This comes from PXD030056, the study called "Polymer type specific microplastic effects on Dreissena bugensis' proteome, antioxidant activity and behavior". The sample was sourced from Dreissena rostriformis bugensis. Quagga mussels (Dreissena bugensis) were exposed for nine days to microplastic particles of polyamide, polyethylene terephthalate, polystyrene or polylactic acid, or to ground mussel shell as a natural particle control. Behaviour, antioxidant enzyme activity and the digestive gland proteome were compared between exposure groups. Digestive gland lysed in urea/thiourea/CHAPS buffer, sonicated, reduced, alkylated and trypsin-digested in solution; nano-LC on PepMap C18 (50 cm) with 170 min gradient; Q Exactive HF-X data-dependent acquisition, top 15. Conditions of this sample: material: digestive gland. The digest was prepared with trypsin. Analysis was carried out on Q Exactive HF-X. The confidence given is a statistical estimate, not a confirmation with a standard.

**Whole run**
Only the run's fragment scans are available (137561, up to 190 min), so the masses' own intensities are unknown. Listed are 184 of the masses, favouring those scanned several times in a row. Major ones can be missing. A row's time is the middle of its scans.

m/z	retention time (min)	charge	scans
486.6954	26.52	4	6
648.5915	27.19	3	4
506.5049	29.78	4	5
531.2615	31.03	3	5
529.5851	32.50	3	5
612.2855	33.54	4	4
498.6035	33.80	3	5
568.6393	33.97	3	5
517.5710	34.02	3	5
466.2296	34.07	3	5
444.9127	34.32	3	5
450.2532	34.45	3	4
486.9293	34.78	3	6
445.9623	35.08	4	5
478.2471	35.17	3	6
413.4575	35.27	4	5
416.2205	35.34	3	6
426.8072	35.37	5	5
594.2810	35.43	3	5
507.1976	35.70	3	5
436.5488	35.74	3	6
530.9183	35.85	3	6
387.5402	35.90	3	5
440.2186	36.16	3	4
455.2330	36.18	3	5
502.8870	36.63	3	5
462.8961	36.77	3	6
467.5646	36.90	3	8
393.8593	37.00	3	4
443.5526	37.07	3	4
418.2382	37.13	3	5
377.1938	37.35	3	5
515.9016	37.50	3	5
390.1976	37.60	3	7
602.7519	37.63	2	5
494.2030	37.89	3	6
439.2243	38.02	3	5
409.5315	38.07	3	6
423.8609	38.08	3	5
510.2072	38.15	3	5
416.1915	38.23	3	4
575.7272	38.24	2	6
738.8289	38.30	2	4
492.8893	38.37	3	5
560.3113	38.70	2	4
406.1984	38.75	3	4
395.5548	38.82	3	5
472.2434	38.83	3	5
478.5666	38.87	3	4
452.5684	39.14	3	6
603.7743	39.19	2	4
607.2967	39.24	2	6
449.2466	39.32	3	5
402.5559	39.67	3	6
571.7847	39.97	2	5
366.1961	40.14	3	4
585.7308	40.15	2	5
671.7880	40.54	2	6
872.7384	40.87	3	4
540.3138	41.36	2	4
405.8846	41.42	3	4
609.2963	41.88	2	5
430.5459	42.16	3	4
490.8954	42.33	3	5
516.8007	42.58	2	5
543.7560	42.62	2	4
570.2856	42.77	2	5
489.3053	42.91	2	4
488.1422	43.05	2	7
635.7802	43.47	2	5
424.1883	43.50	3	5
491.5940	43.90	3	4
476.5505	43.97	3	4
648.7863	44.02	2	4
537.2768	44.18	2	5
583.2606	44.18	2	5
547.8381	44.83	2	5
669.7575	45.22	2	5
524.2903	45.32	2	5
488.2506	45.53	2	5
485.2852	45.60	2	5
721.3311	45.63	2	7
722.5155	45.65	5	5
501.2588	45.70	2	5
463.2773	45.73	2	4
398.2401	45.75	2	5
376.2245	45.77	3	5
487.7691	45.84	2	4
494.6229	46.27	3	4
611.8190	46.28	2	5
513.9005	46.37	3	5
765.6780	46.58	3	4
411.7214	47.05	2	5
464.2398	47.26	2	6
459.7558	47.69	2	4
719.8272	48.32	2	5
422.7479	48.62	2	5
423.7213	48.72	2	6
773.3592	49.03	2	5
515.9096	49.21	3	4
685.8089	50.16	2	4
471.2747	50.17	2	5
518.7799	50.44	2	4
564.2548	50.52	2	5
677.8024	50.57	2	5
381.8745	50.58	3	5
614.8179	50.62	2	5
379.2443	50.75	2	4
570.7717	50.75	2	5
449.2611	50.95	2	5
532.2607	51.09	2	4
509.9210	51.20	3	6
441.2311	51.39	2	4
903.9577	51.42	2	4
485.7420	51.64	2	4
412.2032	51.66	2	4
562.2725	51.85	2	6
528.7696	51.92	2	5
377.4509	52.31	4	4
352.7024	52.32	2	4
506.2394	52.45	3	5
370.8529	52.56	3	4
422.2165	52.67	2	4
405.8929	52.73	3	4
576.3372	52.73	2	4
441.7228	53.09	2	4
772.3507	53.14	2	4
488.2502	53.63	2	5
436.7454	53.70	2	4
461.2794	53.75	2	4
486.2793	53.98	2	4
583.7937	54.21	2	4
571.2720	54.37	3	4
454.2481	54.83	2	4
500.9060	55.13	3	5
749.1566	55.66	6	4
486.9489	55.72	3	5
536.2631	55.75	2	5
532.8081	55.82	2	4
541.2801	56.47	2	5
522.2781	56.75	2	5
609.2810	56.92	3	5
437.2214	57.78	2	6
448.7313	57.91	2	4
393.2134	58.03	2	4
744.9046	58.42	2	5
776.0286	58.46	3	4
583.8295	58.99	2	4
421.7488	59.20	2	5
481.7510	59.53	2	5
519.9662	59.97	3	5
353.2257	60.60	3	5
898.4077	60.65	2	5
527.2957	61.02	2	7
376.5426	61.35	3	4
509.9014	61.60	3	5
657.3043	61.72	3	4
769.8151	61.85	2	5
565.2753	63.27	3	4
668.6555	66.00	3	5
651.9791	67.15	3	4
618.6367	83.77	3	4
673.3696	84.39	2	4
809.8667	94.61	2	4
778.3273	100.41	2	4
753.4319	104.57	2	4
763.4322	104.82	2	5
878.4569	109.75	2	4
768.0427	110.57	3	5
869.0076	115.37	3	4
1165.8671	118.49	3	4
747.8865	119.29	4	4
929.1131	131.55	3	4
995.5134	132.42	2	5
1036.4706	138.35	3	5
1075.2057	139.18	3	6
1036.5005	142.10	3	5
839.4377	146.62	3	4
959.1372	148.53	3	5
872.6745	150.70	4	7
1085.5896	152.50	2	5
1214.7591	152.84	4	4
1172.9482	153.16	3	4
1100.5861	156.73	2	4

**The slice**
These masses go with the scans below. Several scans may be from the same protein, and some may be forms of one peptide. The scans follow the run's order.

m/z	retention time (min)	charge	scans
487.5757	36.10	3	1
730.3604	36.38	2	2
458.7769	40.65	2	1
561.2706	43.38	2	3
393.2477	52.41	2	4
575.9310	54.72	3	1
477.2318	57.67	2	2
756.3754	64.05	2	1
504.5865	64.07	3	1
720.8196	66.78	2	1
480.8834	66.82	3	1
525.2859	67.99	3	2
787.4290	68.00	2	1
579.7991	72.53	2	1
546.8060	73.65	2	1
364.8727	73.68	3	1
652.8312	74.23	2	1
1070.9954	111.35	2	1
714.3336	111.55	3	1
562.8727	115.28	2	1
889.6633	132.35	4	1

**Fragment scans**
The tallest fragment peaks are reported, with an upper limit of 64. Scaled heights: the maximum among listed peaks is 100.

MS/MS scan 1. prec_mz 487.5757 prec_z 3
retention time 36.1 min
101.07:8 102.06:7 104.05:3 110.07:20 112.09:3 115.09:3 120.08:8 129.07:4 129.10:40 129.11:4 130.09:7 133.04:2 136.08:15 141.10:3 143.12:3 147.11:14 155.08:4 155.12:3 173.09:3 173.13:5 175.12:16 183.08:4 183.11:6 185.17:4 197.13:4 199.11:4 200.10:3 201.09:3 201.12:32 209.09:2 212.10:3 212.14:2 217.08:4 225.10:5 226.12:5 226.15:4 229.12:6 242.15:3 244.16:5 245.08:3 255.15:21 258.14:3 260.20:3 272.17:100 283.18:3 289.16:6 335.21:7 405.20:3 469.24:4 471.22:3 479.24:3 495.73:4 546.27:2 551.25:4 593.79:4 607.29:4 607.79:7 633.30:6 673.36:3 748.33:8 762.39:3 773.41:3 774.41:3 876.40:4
Hits:
  DIQLNKDSQENR via the M+1 peak: secure, 99%
Interpreted peaks: immonium Q 101.07; immonium E 102.06; immonium R-17 112.09; immonium R 129.11; y1 175.12; a2 201.12; b2 229.12; y2 289.16; y8^2 495.73; y4 546.27; y10-18^2 607.29; y10-17^2 607.79; y5 633.30; y6 748.33; y7 876.40

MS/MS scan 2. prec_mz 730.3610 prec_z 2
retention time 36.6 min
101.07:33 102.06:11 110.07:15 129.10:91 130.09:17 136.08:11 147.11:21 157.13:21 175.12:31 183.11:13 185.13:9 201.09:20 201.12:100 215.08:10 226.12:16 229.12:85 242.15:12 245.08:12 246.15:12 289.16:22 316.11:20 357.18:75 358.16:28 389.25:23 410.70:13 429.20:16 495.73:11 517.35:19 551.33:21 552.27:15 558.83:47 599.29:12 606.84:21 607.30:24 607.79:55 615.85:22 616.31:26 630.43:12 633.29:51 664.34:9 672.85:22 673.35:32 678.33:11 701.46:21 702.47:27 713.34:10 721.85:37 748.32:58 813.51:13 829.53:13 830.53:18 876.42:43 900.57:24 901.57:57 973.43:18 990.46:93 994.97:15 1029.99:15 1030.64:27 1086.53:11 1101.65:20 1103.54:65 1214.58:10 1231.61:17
Hits:
  DIQLNKDSQENR: secure, 99%
Interpreted peaks: immonium Q 101.07; immonium E 102.06; y1 175.12; a2 201.12; b2 229.12; internal IQ 242.15; y2 289.16; b3 357.18; y8^2 495.73; y9^2 552.27; y10-18^2 607.30; y10-17^2 607.79; y10^2 616.31; y5 633.29; y11^2 672.85; y11^2 isotope 673.35; parent-17^2 721.85; y6 748.32; y7 876.42; y8-17 973.43; y8 990.46; y9 1103.54; y10-17 1214.58
Likely co-fragmented peptide: LDEAEAQALKGGKK/2 at m/z 729.40, with y1 147.11; b3 358.16; y4 389.25; b4 429.20; y5 517.35; y6 630.43; y7 701.46; y9 900.57

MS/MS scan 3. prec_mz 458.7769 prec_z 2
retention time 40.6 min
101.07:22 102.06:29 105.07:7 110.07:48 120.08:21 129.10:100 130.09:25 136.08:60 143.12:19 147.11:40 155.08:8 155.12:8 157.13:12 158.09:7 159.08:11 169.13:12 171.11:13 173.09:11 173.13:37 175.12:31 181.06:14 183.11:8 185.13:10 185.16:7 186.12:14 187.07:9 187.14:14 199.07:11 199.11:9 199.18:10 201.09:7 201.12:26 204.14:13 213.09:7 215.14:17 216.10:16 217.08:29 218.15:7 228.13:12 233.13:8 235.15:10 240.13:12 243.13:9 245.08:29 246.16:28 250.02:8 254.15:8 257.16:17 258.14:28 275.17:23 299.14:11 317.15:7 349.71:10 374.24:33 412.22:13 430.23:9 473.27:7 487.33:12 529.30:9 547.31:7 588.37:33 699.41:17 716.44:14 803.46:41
Hits:
  LSQTIVQK: secure, 99%
Interpreted peaks: immonium Q 101.07; y1-18 129.10; y1-17 130.09; y1 147.11; a2 173.13; b2-18 183.11; b2 201.12; y2-18 257.16; y2-17 258.14; y2 275.17; internal SQT-18 299.14; internal SQT 317.15; y6-18^2 349.71; y3 374.24; b4 430.23; y4 487.33; y5 588.37; y6-17 699.41; y7 803.46

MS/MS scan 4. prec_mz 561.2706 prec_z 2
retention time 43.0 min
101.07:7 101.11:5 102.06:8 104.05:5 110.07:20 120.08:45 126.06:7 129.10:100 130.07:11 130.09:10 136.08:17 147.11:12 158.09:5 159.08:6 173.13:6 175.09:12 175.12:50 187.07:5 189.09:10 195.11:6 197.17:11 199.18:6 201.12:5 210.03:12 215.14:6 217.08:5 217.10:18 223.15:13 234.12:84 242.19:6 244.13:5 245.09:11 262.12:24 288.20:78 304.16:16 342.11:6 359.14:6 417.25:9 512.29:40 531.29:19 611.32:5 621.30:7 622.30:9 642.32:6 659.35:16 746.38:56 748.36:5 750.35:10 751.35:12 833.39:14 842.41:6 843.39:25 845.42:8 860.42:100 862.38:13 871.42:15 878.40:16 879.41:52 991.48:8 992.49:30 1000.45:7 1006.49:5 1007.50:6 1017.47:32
Hits:
  NFNSQNIER: secure, 99%
Interpreted peaks: immonium Q 101.07; immonium E 102.06; immonium F 120.08; y1-17 158.09; y1 175.12; a2 234.12; b2-17 245.09; b2 262.12; y2 304.16; b3-17 359.14; y3 417.25; y4 531.29; y5-17 642.32; y5 659.35; y6 746.38; y7-18 842.41; y7-17 843.39; y7 860.42; y8 1007.50

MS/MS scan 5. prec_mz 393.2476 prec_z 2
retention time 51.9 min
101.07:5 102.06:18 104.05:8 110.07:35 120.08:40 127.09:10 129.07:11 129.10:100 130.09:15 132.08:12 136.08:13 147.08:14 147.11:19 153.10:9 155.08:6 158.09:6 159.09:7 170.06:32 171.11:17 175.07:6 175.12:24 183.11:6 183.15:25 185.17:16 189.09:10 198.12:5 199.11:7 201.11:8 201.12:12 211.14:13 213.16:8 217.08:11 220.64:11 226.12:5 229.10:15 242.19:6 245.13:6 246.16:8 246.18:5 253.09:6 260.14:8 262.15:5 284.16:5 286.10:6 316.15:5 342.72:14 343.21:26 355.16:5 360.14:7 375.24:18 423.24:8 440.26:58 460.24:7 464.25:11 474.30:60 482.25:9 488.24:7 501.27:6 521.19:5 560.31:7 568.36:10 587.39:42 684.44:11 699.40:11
Hits:
  TPIVISR: secure, 99%
Interpreted peaks: y1-17 158.09; a2 171.11; y1 175.12; b2 199.11; y2-17 245.13; y2 262.15; y6^2 342.72; y3 375.24; y4 474.30; y5 587.39; y6 684.44

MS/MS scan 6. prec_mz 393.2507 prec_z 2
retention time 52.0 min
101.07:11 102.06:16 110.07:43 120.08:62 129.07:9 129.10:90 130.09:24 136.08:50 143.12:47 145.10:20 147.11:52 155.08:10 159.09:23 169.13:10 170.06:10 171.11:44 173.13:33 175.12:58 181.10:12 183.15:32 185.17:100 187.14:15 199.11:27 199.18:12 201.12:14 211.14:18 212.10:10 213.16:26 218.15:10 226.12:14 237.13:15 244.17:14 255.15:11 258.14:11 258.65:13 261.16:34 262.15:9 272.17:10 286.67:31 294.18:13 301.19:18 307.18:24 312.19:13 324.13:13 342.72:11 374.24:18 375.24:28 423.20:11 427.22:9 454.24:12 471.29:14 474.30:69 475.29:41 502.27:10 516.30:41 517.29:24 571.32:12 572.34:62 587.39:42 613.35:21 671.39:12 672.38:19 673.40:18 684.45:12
Same precursor as scan 5 and at about the same time. The peaks in common include scan 5's b2, y1, y2, y3, y4, y5, y6 and y6^2.
Hits:
  TPIVISR: probable, 90%
Interpreted peaks: a2 171.11; y1 175.12; b2-18 181.10; b2 199.11; y2 262.15; b3-18 294.18; y6^2 342.72; y3 375.24; y4 474.30; y5 587.39; y6 684.45

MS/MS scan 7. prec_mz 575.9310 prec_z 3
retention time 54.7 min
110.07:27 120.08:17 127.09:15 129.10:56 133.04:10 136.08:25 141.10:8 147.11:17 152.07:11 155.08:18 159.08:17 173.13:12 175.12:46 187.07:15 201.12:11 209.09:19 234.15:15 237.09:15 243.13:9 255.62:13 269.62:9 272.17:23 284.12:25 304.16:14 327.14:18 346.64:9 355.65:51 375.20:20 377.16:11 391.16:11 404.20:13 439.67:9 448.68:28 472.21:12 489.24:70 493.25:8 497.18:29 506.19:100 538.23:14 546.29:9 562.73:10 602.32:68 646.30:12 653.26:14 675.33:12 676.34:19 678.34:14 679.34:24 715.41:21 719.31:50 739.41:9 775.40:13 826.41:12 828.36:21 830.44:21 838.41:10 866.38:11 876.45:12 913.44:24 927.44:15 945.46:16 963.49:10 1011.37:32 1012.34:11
Hits:
  ERDHDGADDLLNAER: secure, 99%
Interpreted peaks: immonium H 110.07; internal AD-28 159.08; y1 175.12; internal AD 187.07; b4^2 269.62; y2 304.16; b5^2 327.14; b6-18^2 346.64; b6^2 355.65; y3 375.20; b7^2 391.16; b8-18^2 439.67; b8^2 448.68; y4-17 472.21; y4 489.24; b9-18^2 497.18; b9^2 506.19; b4 538.23; b10^2 562.73; y5 602.32; b5 653.26; y6 715.41; y7 830.44; y8 945.46; b9 1011.37

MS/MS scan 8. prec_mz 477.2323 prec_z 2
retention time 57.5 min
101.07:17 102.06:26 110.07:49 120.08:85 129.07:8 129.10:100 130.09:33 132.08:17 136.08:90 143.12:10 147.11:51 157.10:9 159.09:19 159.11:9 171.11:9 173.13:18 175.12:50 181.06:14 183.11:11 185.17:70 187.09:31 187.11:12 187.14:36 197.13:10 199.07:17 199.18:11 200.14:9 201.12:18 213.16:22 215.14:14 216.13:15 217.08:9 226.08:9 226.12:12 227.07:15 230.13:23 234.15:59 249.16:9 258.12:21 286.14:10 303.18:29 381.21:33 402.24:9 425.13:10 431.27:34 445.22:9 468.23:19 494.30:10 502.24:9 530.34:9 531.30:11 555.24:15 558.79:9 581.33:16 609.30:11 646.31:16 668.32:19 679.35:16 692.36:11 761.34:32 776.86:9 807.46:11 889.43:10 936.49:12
Hits:
  QDESLFSK: secure, 99%
Interpreted peaks: a1 101.07; immonium E 102.06; immonium F 120.08; y1-18 129.10; y1-17 130.09; y1 147.11; y2-18 216.13; b2-18 226.08; b2-17 227.07; y2 234.15; y3 381.21; parent-18^2 468.23; y4 494.30; b5-18 555.24; y5 581.33; y6-18 692.36

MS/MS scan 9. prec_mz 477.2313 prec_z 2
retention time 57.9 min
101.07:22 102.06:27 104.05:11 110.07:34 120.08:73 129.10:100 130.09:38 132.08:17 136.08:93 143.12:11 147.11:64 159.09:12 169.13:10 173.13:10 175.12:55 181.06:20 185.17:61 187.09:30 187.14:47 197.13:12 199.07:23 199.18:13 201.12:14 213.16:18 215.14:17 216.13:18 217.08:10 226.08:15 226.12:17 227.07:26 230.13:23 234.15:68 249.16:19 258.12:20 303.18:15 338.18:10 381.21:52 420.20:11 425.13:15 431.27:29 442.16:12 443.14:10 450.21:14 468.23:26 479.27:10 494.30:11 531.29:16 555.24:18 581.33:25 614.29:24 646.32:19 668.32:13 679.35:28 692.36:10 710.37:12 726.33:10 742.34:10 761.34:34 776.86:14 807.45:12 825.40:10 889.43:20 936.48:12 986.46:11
Same precursor as scan 8 and at about the same time. The peaks in common include that scan's y1, y2, y3, y4 and y5.
Hits:
  QDESLFSK: secure, 99%
Interpreted peaks: a1 101.07; immonium E 102.06; immonium F 120.08; y1-18 129.10; y1-17 130.09; y1 147.11; y2-18 216.13; b2-18 226.08; b2-17 227.07; y2 234.15; y3 381.21; b4-18 442.16; b4-17 443.14; parent-18^2 468.23; y4 494.30; b5-18 555.24; y5 581.33; y6-18 692.36; y6 710.37; y7 825.40

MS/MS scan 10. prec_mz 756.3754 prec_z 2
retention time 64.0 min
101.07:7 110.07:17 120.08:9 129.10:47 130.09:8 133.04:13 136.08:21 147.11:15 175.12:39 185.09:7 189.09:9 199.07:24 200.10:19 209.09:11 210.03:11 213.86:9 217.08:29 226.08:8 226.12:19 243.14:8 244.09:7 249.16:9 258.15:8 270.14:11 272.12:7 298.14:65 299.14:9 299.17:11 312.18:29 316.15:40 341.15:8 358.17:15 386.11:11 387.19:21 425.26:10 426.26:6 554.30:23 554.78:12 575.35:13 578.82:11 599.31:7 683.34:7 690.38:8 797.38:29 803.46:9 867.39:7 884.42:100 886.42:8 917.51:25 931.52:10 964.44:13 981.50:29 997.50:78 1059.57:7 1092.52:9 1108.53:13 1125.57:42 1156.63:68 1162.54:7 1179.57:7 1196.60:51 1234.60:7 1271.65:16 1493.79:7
Hits:
  DTVAQLSNEEIHR: secure, 99%
Interpreted peaks: immonium Q 101.07; immonium H 110.07; y1 175.12; a2 189.09; b2-18 199.07; internal AQ 200.10; b2 217.08; internal NE-18 226.08; internal NE 244.09; b3-18 298.14; internal VAQ 299.17; y2 312.18; b3 316.15; b4 387.19; y3 425.26; y4 554.30; y9-17^2 554.78; y5 683.34; y6 797.38; y7-17 867.39; y7 884.42; y8 997.50; y9-17 1108.53; y9 1125.57; y10-17 1179.57; y10 1196.60

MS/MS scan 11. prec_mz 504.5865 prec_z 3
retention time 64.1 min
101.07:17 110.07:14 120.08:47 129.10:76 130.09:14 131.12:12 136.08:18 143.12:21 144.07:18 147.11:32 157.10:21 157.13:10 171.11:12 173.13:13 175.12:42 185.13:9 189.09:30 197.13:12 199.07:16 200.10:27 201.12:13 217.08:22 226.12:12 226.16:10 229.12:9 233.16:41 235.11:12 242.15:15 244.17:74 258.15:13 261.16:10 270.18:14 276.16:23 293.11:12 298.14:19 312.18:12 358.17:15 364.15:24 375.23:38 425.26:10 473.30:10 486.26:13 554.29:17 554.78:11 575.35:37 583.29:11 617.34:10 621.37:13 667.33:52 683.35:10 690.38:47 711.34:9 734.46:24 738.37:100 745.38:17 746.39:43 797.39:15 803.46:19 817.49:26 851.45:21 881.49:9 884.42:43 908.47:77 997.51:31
The same neutral mass as scan 10, in a different charge state and at about the same time. The peaks in common include scan 10's b2, y1, y2, y3, y5, y6, y7 and y8.
Hits:
  DTVAQLSNEEIHR: secure, 99%
Interpreted peaks: immonium Q 101.07; immonium H 110.07; y1 175.12; a2 189.09; b2-18 199.07; b2 217.08; b3-18 298.14; y2 312.18; y3 425.26; y9-17^2 554.78; y5 683.35; y6 797.39; y7 884.42; y8 997.51
Likely co-fragmented peptide: NKDPQQLDSLSIR/3 at m/z 505.27, with b3 358.17; y5 575.35; b5 583.29; y6 690.38; b6 711.34; y7 803.46

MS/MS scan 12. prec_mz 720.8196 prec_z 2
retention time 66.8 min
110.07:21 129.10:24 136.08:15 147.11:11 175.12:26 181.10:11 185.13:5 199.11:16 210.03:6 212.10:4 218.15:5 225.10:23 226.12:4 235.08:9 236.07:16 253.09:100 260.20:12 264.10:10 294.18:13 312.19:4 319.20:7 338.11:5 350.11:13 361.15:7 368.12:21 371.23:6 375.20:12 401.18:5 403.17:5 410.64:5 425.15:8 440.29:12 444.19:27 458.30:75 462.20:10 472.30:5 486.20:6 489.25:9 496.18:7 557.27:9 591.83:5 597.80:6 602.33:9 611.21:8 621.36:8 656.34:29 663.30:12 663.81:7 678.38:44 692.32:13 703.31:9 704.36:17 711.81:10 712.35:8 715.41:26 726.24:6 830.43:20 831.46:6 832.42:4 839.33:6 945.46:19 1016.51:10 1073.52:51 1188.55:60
Against scan 7, this peptide measures about 285.15 Da lighter. Shared peaks include that scan's y1, y3, y4, y5, y6, y7 and y8. Shifted by that mass: scan 7's b4 to 253.09 (b2 here), b5 to 368.12 (b3 here), b9 to 726.24 (b7 here).
Hits:
  DHDGADDLLNAER: secure, 99%
Interpreted peaks: immonium H 110.07; y1 175.12; a2 225.10; b2-18 235.08; b2 253.09; b3-18 350.11; b3 368.12; y3 375.20; b4 425.15; y4 489.25; b5 496.18; y5 602.33; b6 611.21; y12^2 663.30; parent-18^2 711.81; y6 715.41; b7 726.24; y7 830.43; b8 839.33; y8 945.46; y9 1016.51; y10 1073.52; y11 1188.55

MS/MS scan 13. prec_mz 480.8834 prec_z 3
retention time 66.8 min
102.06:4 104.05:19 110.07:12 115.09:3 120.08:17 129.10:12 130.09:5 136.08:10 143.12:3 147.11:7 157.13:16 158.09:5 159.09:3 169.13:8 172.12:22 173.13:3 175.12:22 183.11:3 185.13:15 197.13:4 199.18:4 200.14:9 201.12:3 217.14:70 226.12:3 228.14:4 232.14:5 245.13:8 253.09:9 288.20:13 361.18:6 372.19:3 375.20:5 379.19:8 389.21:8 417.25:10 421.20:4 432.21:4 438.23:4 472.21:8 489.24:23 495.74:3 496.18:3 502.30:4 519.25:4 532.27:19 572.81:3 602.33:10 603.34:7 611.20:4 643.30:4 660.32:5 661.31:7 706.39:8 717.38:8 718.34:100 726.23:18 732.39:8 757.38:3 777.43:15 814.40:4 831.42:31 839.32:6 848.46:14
Same neutral mass as scan 12, in a different charge state and at about the same time. Shared peaks include that scan's b5, b6, b7, b8, y1, y3, y4 and y5.
Hits:
  DHDGADDLLNAER: secure, 99%
Interpreted peaks: immonium E 102.06; immonium H 110.07; y1-17 158.09; y1 175.12; b2 253.09; y3 375.20; y4-17 472.21; y4 489.24; b5 496.18; y5 602.33; b6 611.20; b7 726.23; b8 839.32

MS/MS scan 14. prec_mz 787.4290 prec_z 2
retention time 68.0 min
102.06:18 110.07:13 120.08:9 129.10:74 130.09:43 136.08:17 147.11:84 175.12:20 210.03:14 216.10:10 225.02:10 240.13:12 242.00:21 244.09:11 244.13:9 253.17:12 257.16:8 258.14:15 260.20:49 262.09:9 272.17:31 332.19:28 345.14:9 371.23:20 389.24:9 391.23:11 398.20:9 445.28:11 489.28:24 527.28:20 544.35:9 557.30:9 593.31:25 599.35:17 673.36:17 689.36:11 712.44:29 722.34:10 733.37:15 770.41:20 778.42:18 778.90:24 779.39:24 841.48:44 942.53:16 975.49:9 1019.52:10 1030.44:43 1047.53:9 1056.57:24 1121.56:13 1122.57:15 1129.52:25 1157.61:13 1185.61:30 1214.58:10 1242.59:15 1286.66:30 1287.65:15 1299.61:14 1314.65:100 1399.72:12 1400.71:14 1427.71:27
Hits:
  LRESLLETNEEIK: secure, 99%
Interpreted peaks: immonium E 102.06; y1-18 129.10; y1-17 130.09; y1 147.11; internal TN 216.10; internal NE 244.09; b2-17 253.17; y2 260.20; internal ETN 345.14; y3-18 371.23; y3 389.24; b10^2 593.31; b5 599.35; b6 712.44; y6 733.37; parent-18^2 778.42; b7 841.48; b8 942.53; b9 1056.57; y10-18 1157.61; b10 1185.61; a11 1286.66; b11 1314.65

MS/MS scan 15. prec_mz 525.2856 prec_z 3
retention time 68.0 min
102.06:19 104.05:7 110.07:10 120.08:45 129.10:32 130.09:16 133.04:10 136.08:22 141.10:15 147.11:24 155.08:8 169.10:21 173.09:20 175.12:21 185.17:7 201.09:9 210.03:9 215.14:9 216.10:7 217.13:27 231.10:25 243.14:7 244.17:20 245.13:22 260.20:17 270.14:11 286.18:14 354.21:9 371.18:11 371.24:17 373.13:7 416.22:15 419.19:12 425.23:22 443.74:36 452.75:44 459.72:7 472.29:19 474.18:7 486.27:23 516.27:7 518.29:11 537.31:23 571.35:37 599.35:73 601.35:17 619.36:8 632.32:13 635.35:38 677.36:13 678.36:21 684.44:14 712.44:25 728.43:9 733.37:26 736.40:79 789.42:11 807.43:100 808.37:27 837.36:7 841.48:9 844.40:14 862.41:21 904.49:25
Same neutral mass as scan 14, in a different charge state and at about the same time. Recurring here: scan 14's b5, b6, b7, y1, y2 and y6.
Hits:
  LRESLLETNEEIK: secure, 99%
Interpreted peaks: immonium E 102.06; y1-18 129.10; y1-17 130.09; y1 147.11; y2 260.20; a3 371.24; internal NEE 373.13; internal ETNE 474.18; b4 486.27; a5 571.35; b5 599.35; y5 632.32; a6 684.44; b6 712.44; y6 733.37; b7 841.48; y7-18 844.40; y7 862.41

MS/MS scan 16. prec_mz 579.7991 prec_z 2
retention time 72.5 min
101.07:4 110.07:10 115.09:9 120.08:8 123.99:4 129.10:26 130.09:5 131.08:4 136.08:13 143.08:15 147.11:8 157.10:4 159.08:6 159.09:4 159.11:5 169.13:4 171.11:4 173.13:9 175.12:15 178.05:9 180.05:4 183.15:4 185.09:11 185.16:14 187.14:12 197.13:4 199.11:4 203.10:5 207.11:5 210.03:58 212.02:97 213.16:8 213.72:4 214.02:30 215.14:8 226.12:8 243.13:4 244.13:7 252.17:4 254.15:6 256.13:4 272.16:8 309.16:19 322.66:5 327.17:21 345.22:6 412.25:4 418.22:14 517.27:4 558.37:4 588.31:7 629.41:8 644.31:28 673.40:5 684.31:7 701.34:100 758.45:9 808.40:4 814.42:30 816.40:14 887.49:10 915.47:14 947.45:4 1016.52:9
Hits:
  AATTIGPEGWR: secure, 99%
Interpreted peaks: a2 115.09; b2 143.08; immonium W 159.09; y1 175.12; b3-18 226.12; b3 244.13; internal TIG-18 254.15; internal TIG 272.16; y5^2 322.66; b4-18 327.17; y3 418.22; y5 644.31; y6-17 684.31; y6 701.34; y7 814.42; y8 915.47; y9 1016.52

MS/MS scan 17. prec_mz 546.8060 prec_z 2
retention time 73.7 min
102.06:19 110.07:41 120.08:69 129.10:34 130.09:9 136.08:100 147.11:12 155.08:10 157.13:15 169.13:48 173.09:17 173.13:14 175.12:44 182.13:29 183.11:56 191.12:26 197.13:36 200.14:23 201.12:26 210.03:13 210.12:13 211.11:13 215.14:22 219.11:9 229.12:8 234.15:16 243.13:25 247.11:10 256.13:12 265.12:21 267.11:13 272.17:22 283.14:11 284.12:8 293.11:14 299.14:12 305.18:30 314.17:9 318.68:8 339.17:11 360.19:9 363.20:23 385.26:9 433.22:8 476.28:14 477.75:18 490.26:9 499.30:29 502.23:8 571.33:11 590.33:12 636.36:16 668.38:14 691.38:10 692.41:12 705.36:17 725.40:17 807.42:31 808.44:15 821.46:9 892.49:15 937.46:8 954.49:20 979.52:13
Hits:
  LSAEEFLKR: secure, 98%
Interpreted peaks: immonium E 102.06; immonium F 120.08; a2 173.13; y1 175.12; b2-18 183.11; b2 201.12; y8^2 490.26; y5 692.41; y6 821.46; y7 892.49; y8 979.52

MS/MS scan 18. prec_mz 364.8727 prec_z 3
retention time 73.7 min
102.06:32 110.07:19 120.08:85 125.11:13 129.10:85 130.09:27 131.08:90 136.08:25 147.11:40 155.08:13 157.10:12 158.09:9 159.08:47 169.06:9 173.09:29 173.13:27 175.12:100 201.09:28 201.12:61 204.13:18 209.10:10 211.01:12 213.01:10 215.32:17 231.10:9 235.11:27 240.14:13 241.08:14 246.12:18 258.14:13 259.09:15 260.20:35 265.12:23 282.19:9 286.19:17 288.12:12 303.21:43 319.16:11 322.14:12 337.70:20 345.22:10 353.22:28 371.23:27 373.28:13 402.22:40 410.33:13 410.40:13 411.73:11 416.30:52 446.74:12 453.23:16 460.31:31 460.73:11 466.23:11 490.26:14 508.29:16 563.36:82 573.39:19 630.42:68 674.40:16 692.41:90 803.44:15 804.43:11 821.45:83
The same neutral mass as scan 17, in a different charge state and at about the same time. The peaks in common include scan 17's b2, y1, y5, y6 and y8^2.
Hits:
  LSAEEFLKR: secure, 99%
Interpreted peaks: immonium E 102.06; immonium F 120.08; internal SA-28 131.08; y1-17 158.09; internal SA 159.08; internal AE-28 173.09; a2 173.13; y1 175.12; internal AE 201.09; b2 201.12; internal EE-28 231.10; internal EE-18 241.08; internal EE 259.09; y4^2 282.19; y2-17 286.19; internal SAE 288.12; y2 303.21; y5-18^2 337.70; y6-18^2 402.22; y3 416.30; y7^2 446.74; y8^2 490.26; y4 563.36; y5-18 674.40; y5 692.41; y6-18 803.44; y6-17 804.43; y6 821.45

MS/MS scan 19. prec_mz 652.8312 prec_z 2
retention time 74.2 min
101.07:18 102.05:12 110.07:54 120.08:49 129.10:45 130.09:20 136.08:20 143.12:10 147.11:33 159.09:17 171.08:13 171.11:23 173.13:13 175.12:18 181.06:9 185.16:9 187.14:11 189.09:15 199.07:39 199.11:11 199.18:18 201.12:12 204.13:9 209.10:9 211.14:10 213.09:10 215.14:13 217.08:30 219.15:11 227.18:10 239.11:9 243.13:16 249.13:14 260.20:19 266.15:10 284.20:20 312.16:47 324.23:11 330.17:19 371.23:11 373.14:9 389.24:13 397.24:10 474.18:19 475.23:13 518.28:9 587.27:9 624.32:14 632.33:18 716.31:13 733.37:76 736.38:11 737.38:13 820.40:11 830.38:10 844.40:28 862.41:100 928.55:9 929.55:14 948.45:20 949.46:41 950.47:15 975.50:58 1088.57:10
Compared with scan 15, this peptide measures about 269.19 Da lighter. Shared peaks include scan 15's y1, y2, y5, y6 and y7. Moved by the same mass: that scan's b4 to 217.08 (b2 here), b5 to 330.17 (b3 here).
Hits:
  ESLLETNEEIK: secure, 99%
Interpreted peaks: a1 102.05; y1-18 129.10; y1-17 130.09; y1 147.11; internal SL-28 173.13; a2 189.09; b2-18 199.07; internal LL-28 199.18; internal SL 201.12; internal LE-28 215.14; b2 217.08; internal LL 227.18; internal LE 243.13; y2 260.20; b3-18 312.16; b3 330.17; y3-18 371.23; internal NEE 373.14; y3 389.24; internal ETNE 474.18; y4 518.28; y5 632.33; y6 733.37; y7-18 844.40; y7 862.41; y8 975.50; y9 1088.57

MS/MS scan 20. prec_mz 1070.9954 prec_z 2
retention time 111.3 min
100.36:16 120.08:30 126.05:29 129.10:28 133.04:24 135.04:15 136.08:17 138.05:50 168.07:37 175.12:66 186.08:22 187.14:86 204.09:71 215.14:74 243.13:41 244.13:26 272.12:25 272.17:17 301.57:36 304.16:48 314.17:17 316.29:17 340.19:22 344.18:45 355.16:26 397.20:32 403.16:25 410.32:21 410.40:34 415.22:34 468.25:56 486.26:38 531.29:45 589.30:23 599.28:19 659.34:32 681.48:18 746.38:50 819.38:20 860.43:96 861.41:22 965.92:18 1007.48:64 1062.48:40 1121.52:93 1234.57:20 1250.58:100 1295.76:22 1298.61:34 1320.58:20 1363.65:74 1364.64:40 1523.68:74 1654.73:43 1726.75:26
Hits:
  TLEAAMC[+57.0215]LENFNSQNIER via the M+1 peak: secure, 99%
Interpreted peaks: immonium F 120.08; immonium C(cam) 133.04; y1 175.12; a2 187.14; b2 215.14; internal LE 243.13; internal EAA 272.12; y2 304.16; internal LEA 314.17; b3 344.18; b4-18 397.20; internal C[+57.0215]LE 403.16; b4 415.22; b5-18 468.25; b5 486.26; y4 531.29; b6-18 599.28; y5 659.34; y6 746.38; y7 860.43; y8 1007.48; y9 1121.52; y10 1250.58; y11 1363.65; y12 1523.68; y13 1654.73

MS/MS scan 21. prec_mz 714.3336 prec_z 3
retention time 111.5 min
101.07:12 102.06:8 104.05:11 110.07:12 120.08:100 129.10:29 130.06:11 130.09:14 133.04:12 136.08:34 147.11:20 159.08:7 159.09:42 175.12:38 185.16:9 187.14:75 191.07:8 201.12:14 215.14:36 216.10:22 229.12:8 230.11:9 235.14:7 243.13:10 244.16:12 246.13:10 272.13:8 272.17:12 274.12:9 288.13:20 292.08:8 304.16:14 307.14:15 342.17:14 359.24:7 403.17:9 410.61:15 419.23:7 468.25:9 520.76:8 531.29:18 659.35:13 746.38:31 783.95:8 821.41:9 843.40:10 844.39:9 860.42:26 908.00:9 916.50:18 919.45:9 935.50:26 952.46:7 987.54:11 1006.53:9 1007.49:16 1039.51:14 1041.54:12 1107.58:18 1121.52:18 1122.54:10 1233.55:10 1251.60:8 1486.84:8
Hits:
  TLEAAMC[+57.0215]LENFNSQNIER via the M+1 peak: secure, 99%
Interpreted peaks: immonium Q 101.07; immonium E 102.06; immonium M 104.05; immonium F 120.08; immonium C(cam) 133.04; y1 175.12; a2 187.14; b2 215.14; internal SQ 216.10; internal LE 243.13; internal C[+57.0215]L-28 246.13; internal EAA 272.13; internal C[+57.0215]L 274.12; internal MC[+57.0215] 292.08; y2 304.16; b5-18 468.25; y4 531.29; y5 659.35; y6 746.38; y7-17 843.40; y7 860.42; y8 1007.49; y9 1121.52; y10-17 1233.55

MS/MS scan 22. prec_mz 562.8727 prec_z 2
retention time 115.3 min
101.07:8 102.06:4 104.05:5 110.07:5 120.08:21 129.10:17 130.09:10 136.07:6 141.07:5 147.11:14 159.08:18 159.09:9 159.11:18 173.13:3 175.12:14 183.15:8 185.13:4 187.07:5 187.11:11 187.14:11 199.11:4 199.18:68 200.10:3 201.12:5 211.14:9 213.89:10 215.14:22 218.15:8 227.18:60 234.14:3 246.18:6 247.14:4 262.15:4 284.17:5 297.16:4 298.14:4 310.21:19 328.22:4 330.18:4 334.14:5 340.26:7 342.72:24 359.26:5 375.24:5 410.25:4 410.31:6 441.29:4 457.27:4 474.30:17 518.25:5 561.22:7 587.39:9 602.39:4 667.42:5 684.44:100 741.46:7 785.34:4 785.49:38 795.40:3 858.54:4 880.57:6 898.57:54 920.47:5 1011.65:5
Compared with scan 6, the neutral mass is about 339.24 Da heavier. Shared peaks include scan 6's y1, y2, y3, y4, y5, y6 and y6^2.
Hits:
  LLLTPIVISR: secure, 99%
Interpreted peaks: internal IS-28 173.13; y1 175.12; internal PI-28 183.15; internal LT-28 187.14; internal TP 199.11; a2 199.18; internal IS 201.12; internal PI 211.14; internal LT 215.14; b2 227.18; y2 262.15; internal PIV 310.21; internal LLT 328.22; b3 340.26; y6^2 342.72; y3 375.24; y4-17 457.27; y4 474.30; y5 587.39; y6 684.44; y7 785.49; y8-18 880.57; y8 898.57; y9 1011.65

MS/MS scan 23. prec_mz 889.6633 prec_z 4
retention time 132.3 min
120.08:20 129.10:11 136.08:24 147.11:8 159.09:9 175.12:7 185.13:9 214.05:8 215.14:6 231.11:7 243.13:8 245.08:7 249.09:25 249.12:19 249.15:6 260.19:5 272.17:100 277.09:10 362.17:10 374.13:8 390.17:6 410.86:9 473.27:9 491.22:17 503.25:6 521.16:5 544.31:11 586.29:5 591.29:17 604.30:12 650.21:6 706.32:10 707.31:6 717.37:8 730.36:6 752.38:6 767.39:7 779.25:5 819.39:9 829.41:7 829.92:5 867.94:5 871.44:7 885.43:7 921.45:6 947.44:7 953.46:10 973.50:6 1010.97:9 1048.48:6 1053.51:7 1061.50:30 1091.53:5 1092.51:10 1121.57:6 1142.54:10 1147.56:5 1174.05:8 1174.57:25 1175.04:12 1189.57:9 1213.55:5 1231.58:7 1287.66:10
Hits: not identified

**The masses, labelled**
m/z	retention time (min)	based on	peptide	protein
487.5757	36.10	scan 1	DIQLNKDSQENR via the M+1 peak	Uncharacterized protein (A0A9D4F7H9)
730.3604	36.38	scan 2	DIQLNKDSQENR	Uncharacterized protein (A0A9D4F7H9)
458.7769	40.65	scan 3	LSQTIVQK	Uncharacterized protein (A0A9D4F7H9)
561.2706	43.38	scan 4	NFNSQNIER	Actin-related protein 2/3 complex subunit 4 (A0A9D4GJS2)
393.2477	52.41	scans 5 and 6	TPIVISR	Actin-related protein 2/3 complex subunit 4 (A0A9D4GJS2)
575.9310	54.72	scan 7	ERDHDGADDLLNAER	Uncharacterized protein (A0A9D4F7H9)
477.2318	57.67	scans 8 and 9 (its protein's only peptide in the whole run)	QDESLFSK	Uncharacterized protein (A0A9D4L9T0) (rests on one peptide)
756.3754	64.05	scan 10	DTVAQLSNEEIHR	Uncharacterized protein (A0A9D4F7H9)
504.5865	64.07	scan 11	DTVAQLSNEEIHR	Uncharacterized protein (A0A9D4F7H9)
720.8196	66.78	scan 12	DHDGADDLLNAER	Uncharacterized protein (A0A9D4F7H9)
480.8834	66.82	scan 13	DHDGADDLLNAER	Uncharacterized protein (A0A9D4F7H9)
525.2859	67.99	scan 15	LRESLLETNEEIK	Uncharacterized protein (A0A9D4F7H9)
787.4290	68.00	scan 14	LRESLLETNEEIK	Uncharacterized protein (A0A9D4F7H9)
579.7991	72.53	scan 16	AATTIGPEGWR	Uncharacterized protein (A0A9D4F7H9)
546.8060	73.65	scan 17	LSAEEFLKR	Actin-related protein 2/3 complex subunit 4 (A0A9D4GJS2)
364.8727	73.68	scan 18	LSAEEFLKR	Actin-related protein 2/3 complex subunit 4 (A0A9D4GJS2)
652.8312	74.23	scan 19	ESLLETNEEIK	Uncharacterized protein (A0A9D4F7H9)
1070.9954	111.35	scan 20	TLEAAMC[+57.0215]LENFNSQNIER via the M+1 peak	Actin-related protein 2/3 complex subunit 4 (A0A9D4GJS2)
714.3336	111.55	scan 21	TLEAAMC[+57.0215]LENFNSQNIER via the M+1 peak	Actin-related protein 2/3 complex subunit 4 (A0A9D4GJS2)
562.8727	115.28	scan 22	LLLTPIVISR	Actin-related protein 2/3 complex subunit 4 (A0A9D4GJS2)
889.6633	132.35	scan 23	not assigned	-

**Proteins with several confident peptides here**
- Scans 1, 2, 3, 7, 10, 11, 12, 13, 14, 15, 16 and 19: 8 peptides of Uncharacterized protein (DPMN_145837, A0A9D4F7H9, Dreissena polymorpha). These scans cover residues 6-16, 25-32, 51-63, 75-87, 106-117 and 124-138 of its 414 residues.
- Scans 4, 5, 6, 17, 18, 20, 21 and 22: 5 peptides of Actin-related protein 2/3 complex subunit 4 (DPMN_120424, A0A9D4GJS2, Dreissena polymorpha). These scans cover residues 15-32, 46-55 and 159-167 of its 168 residues.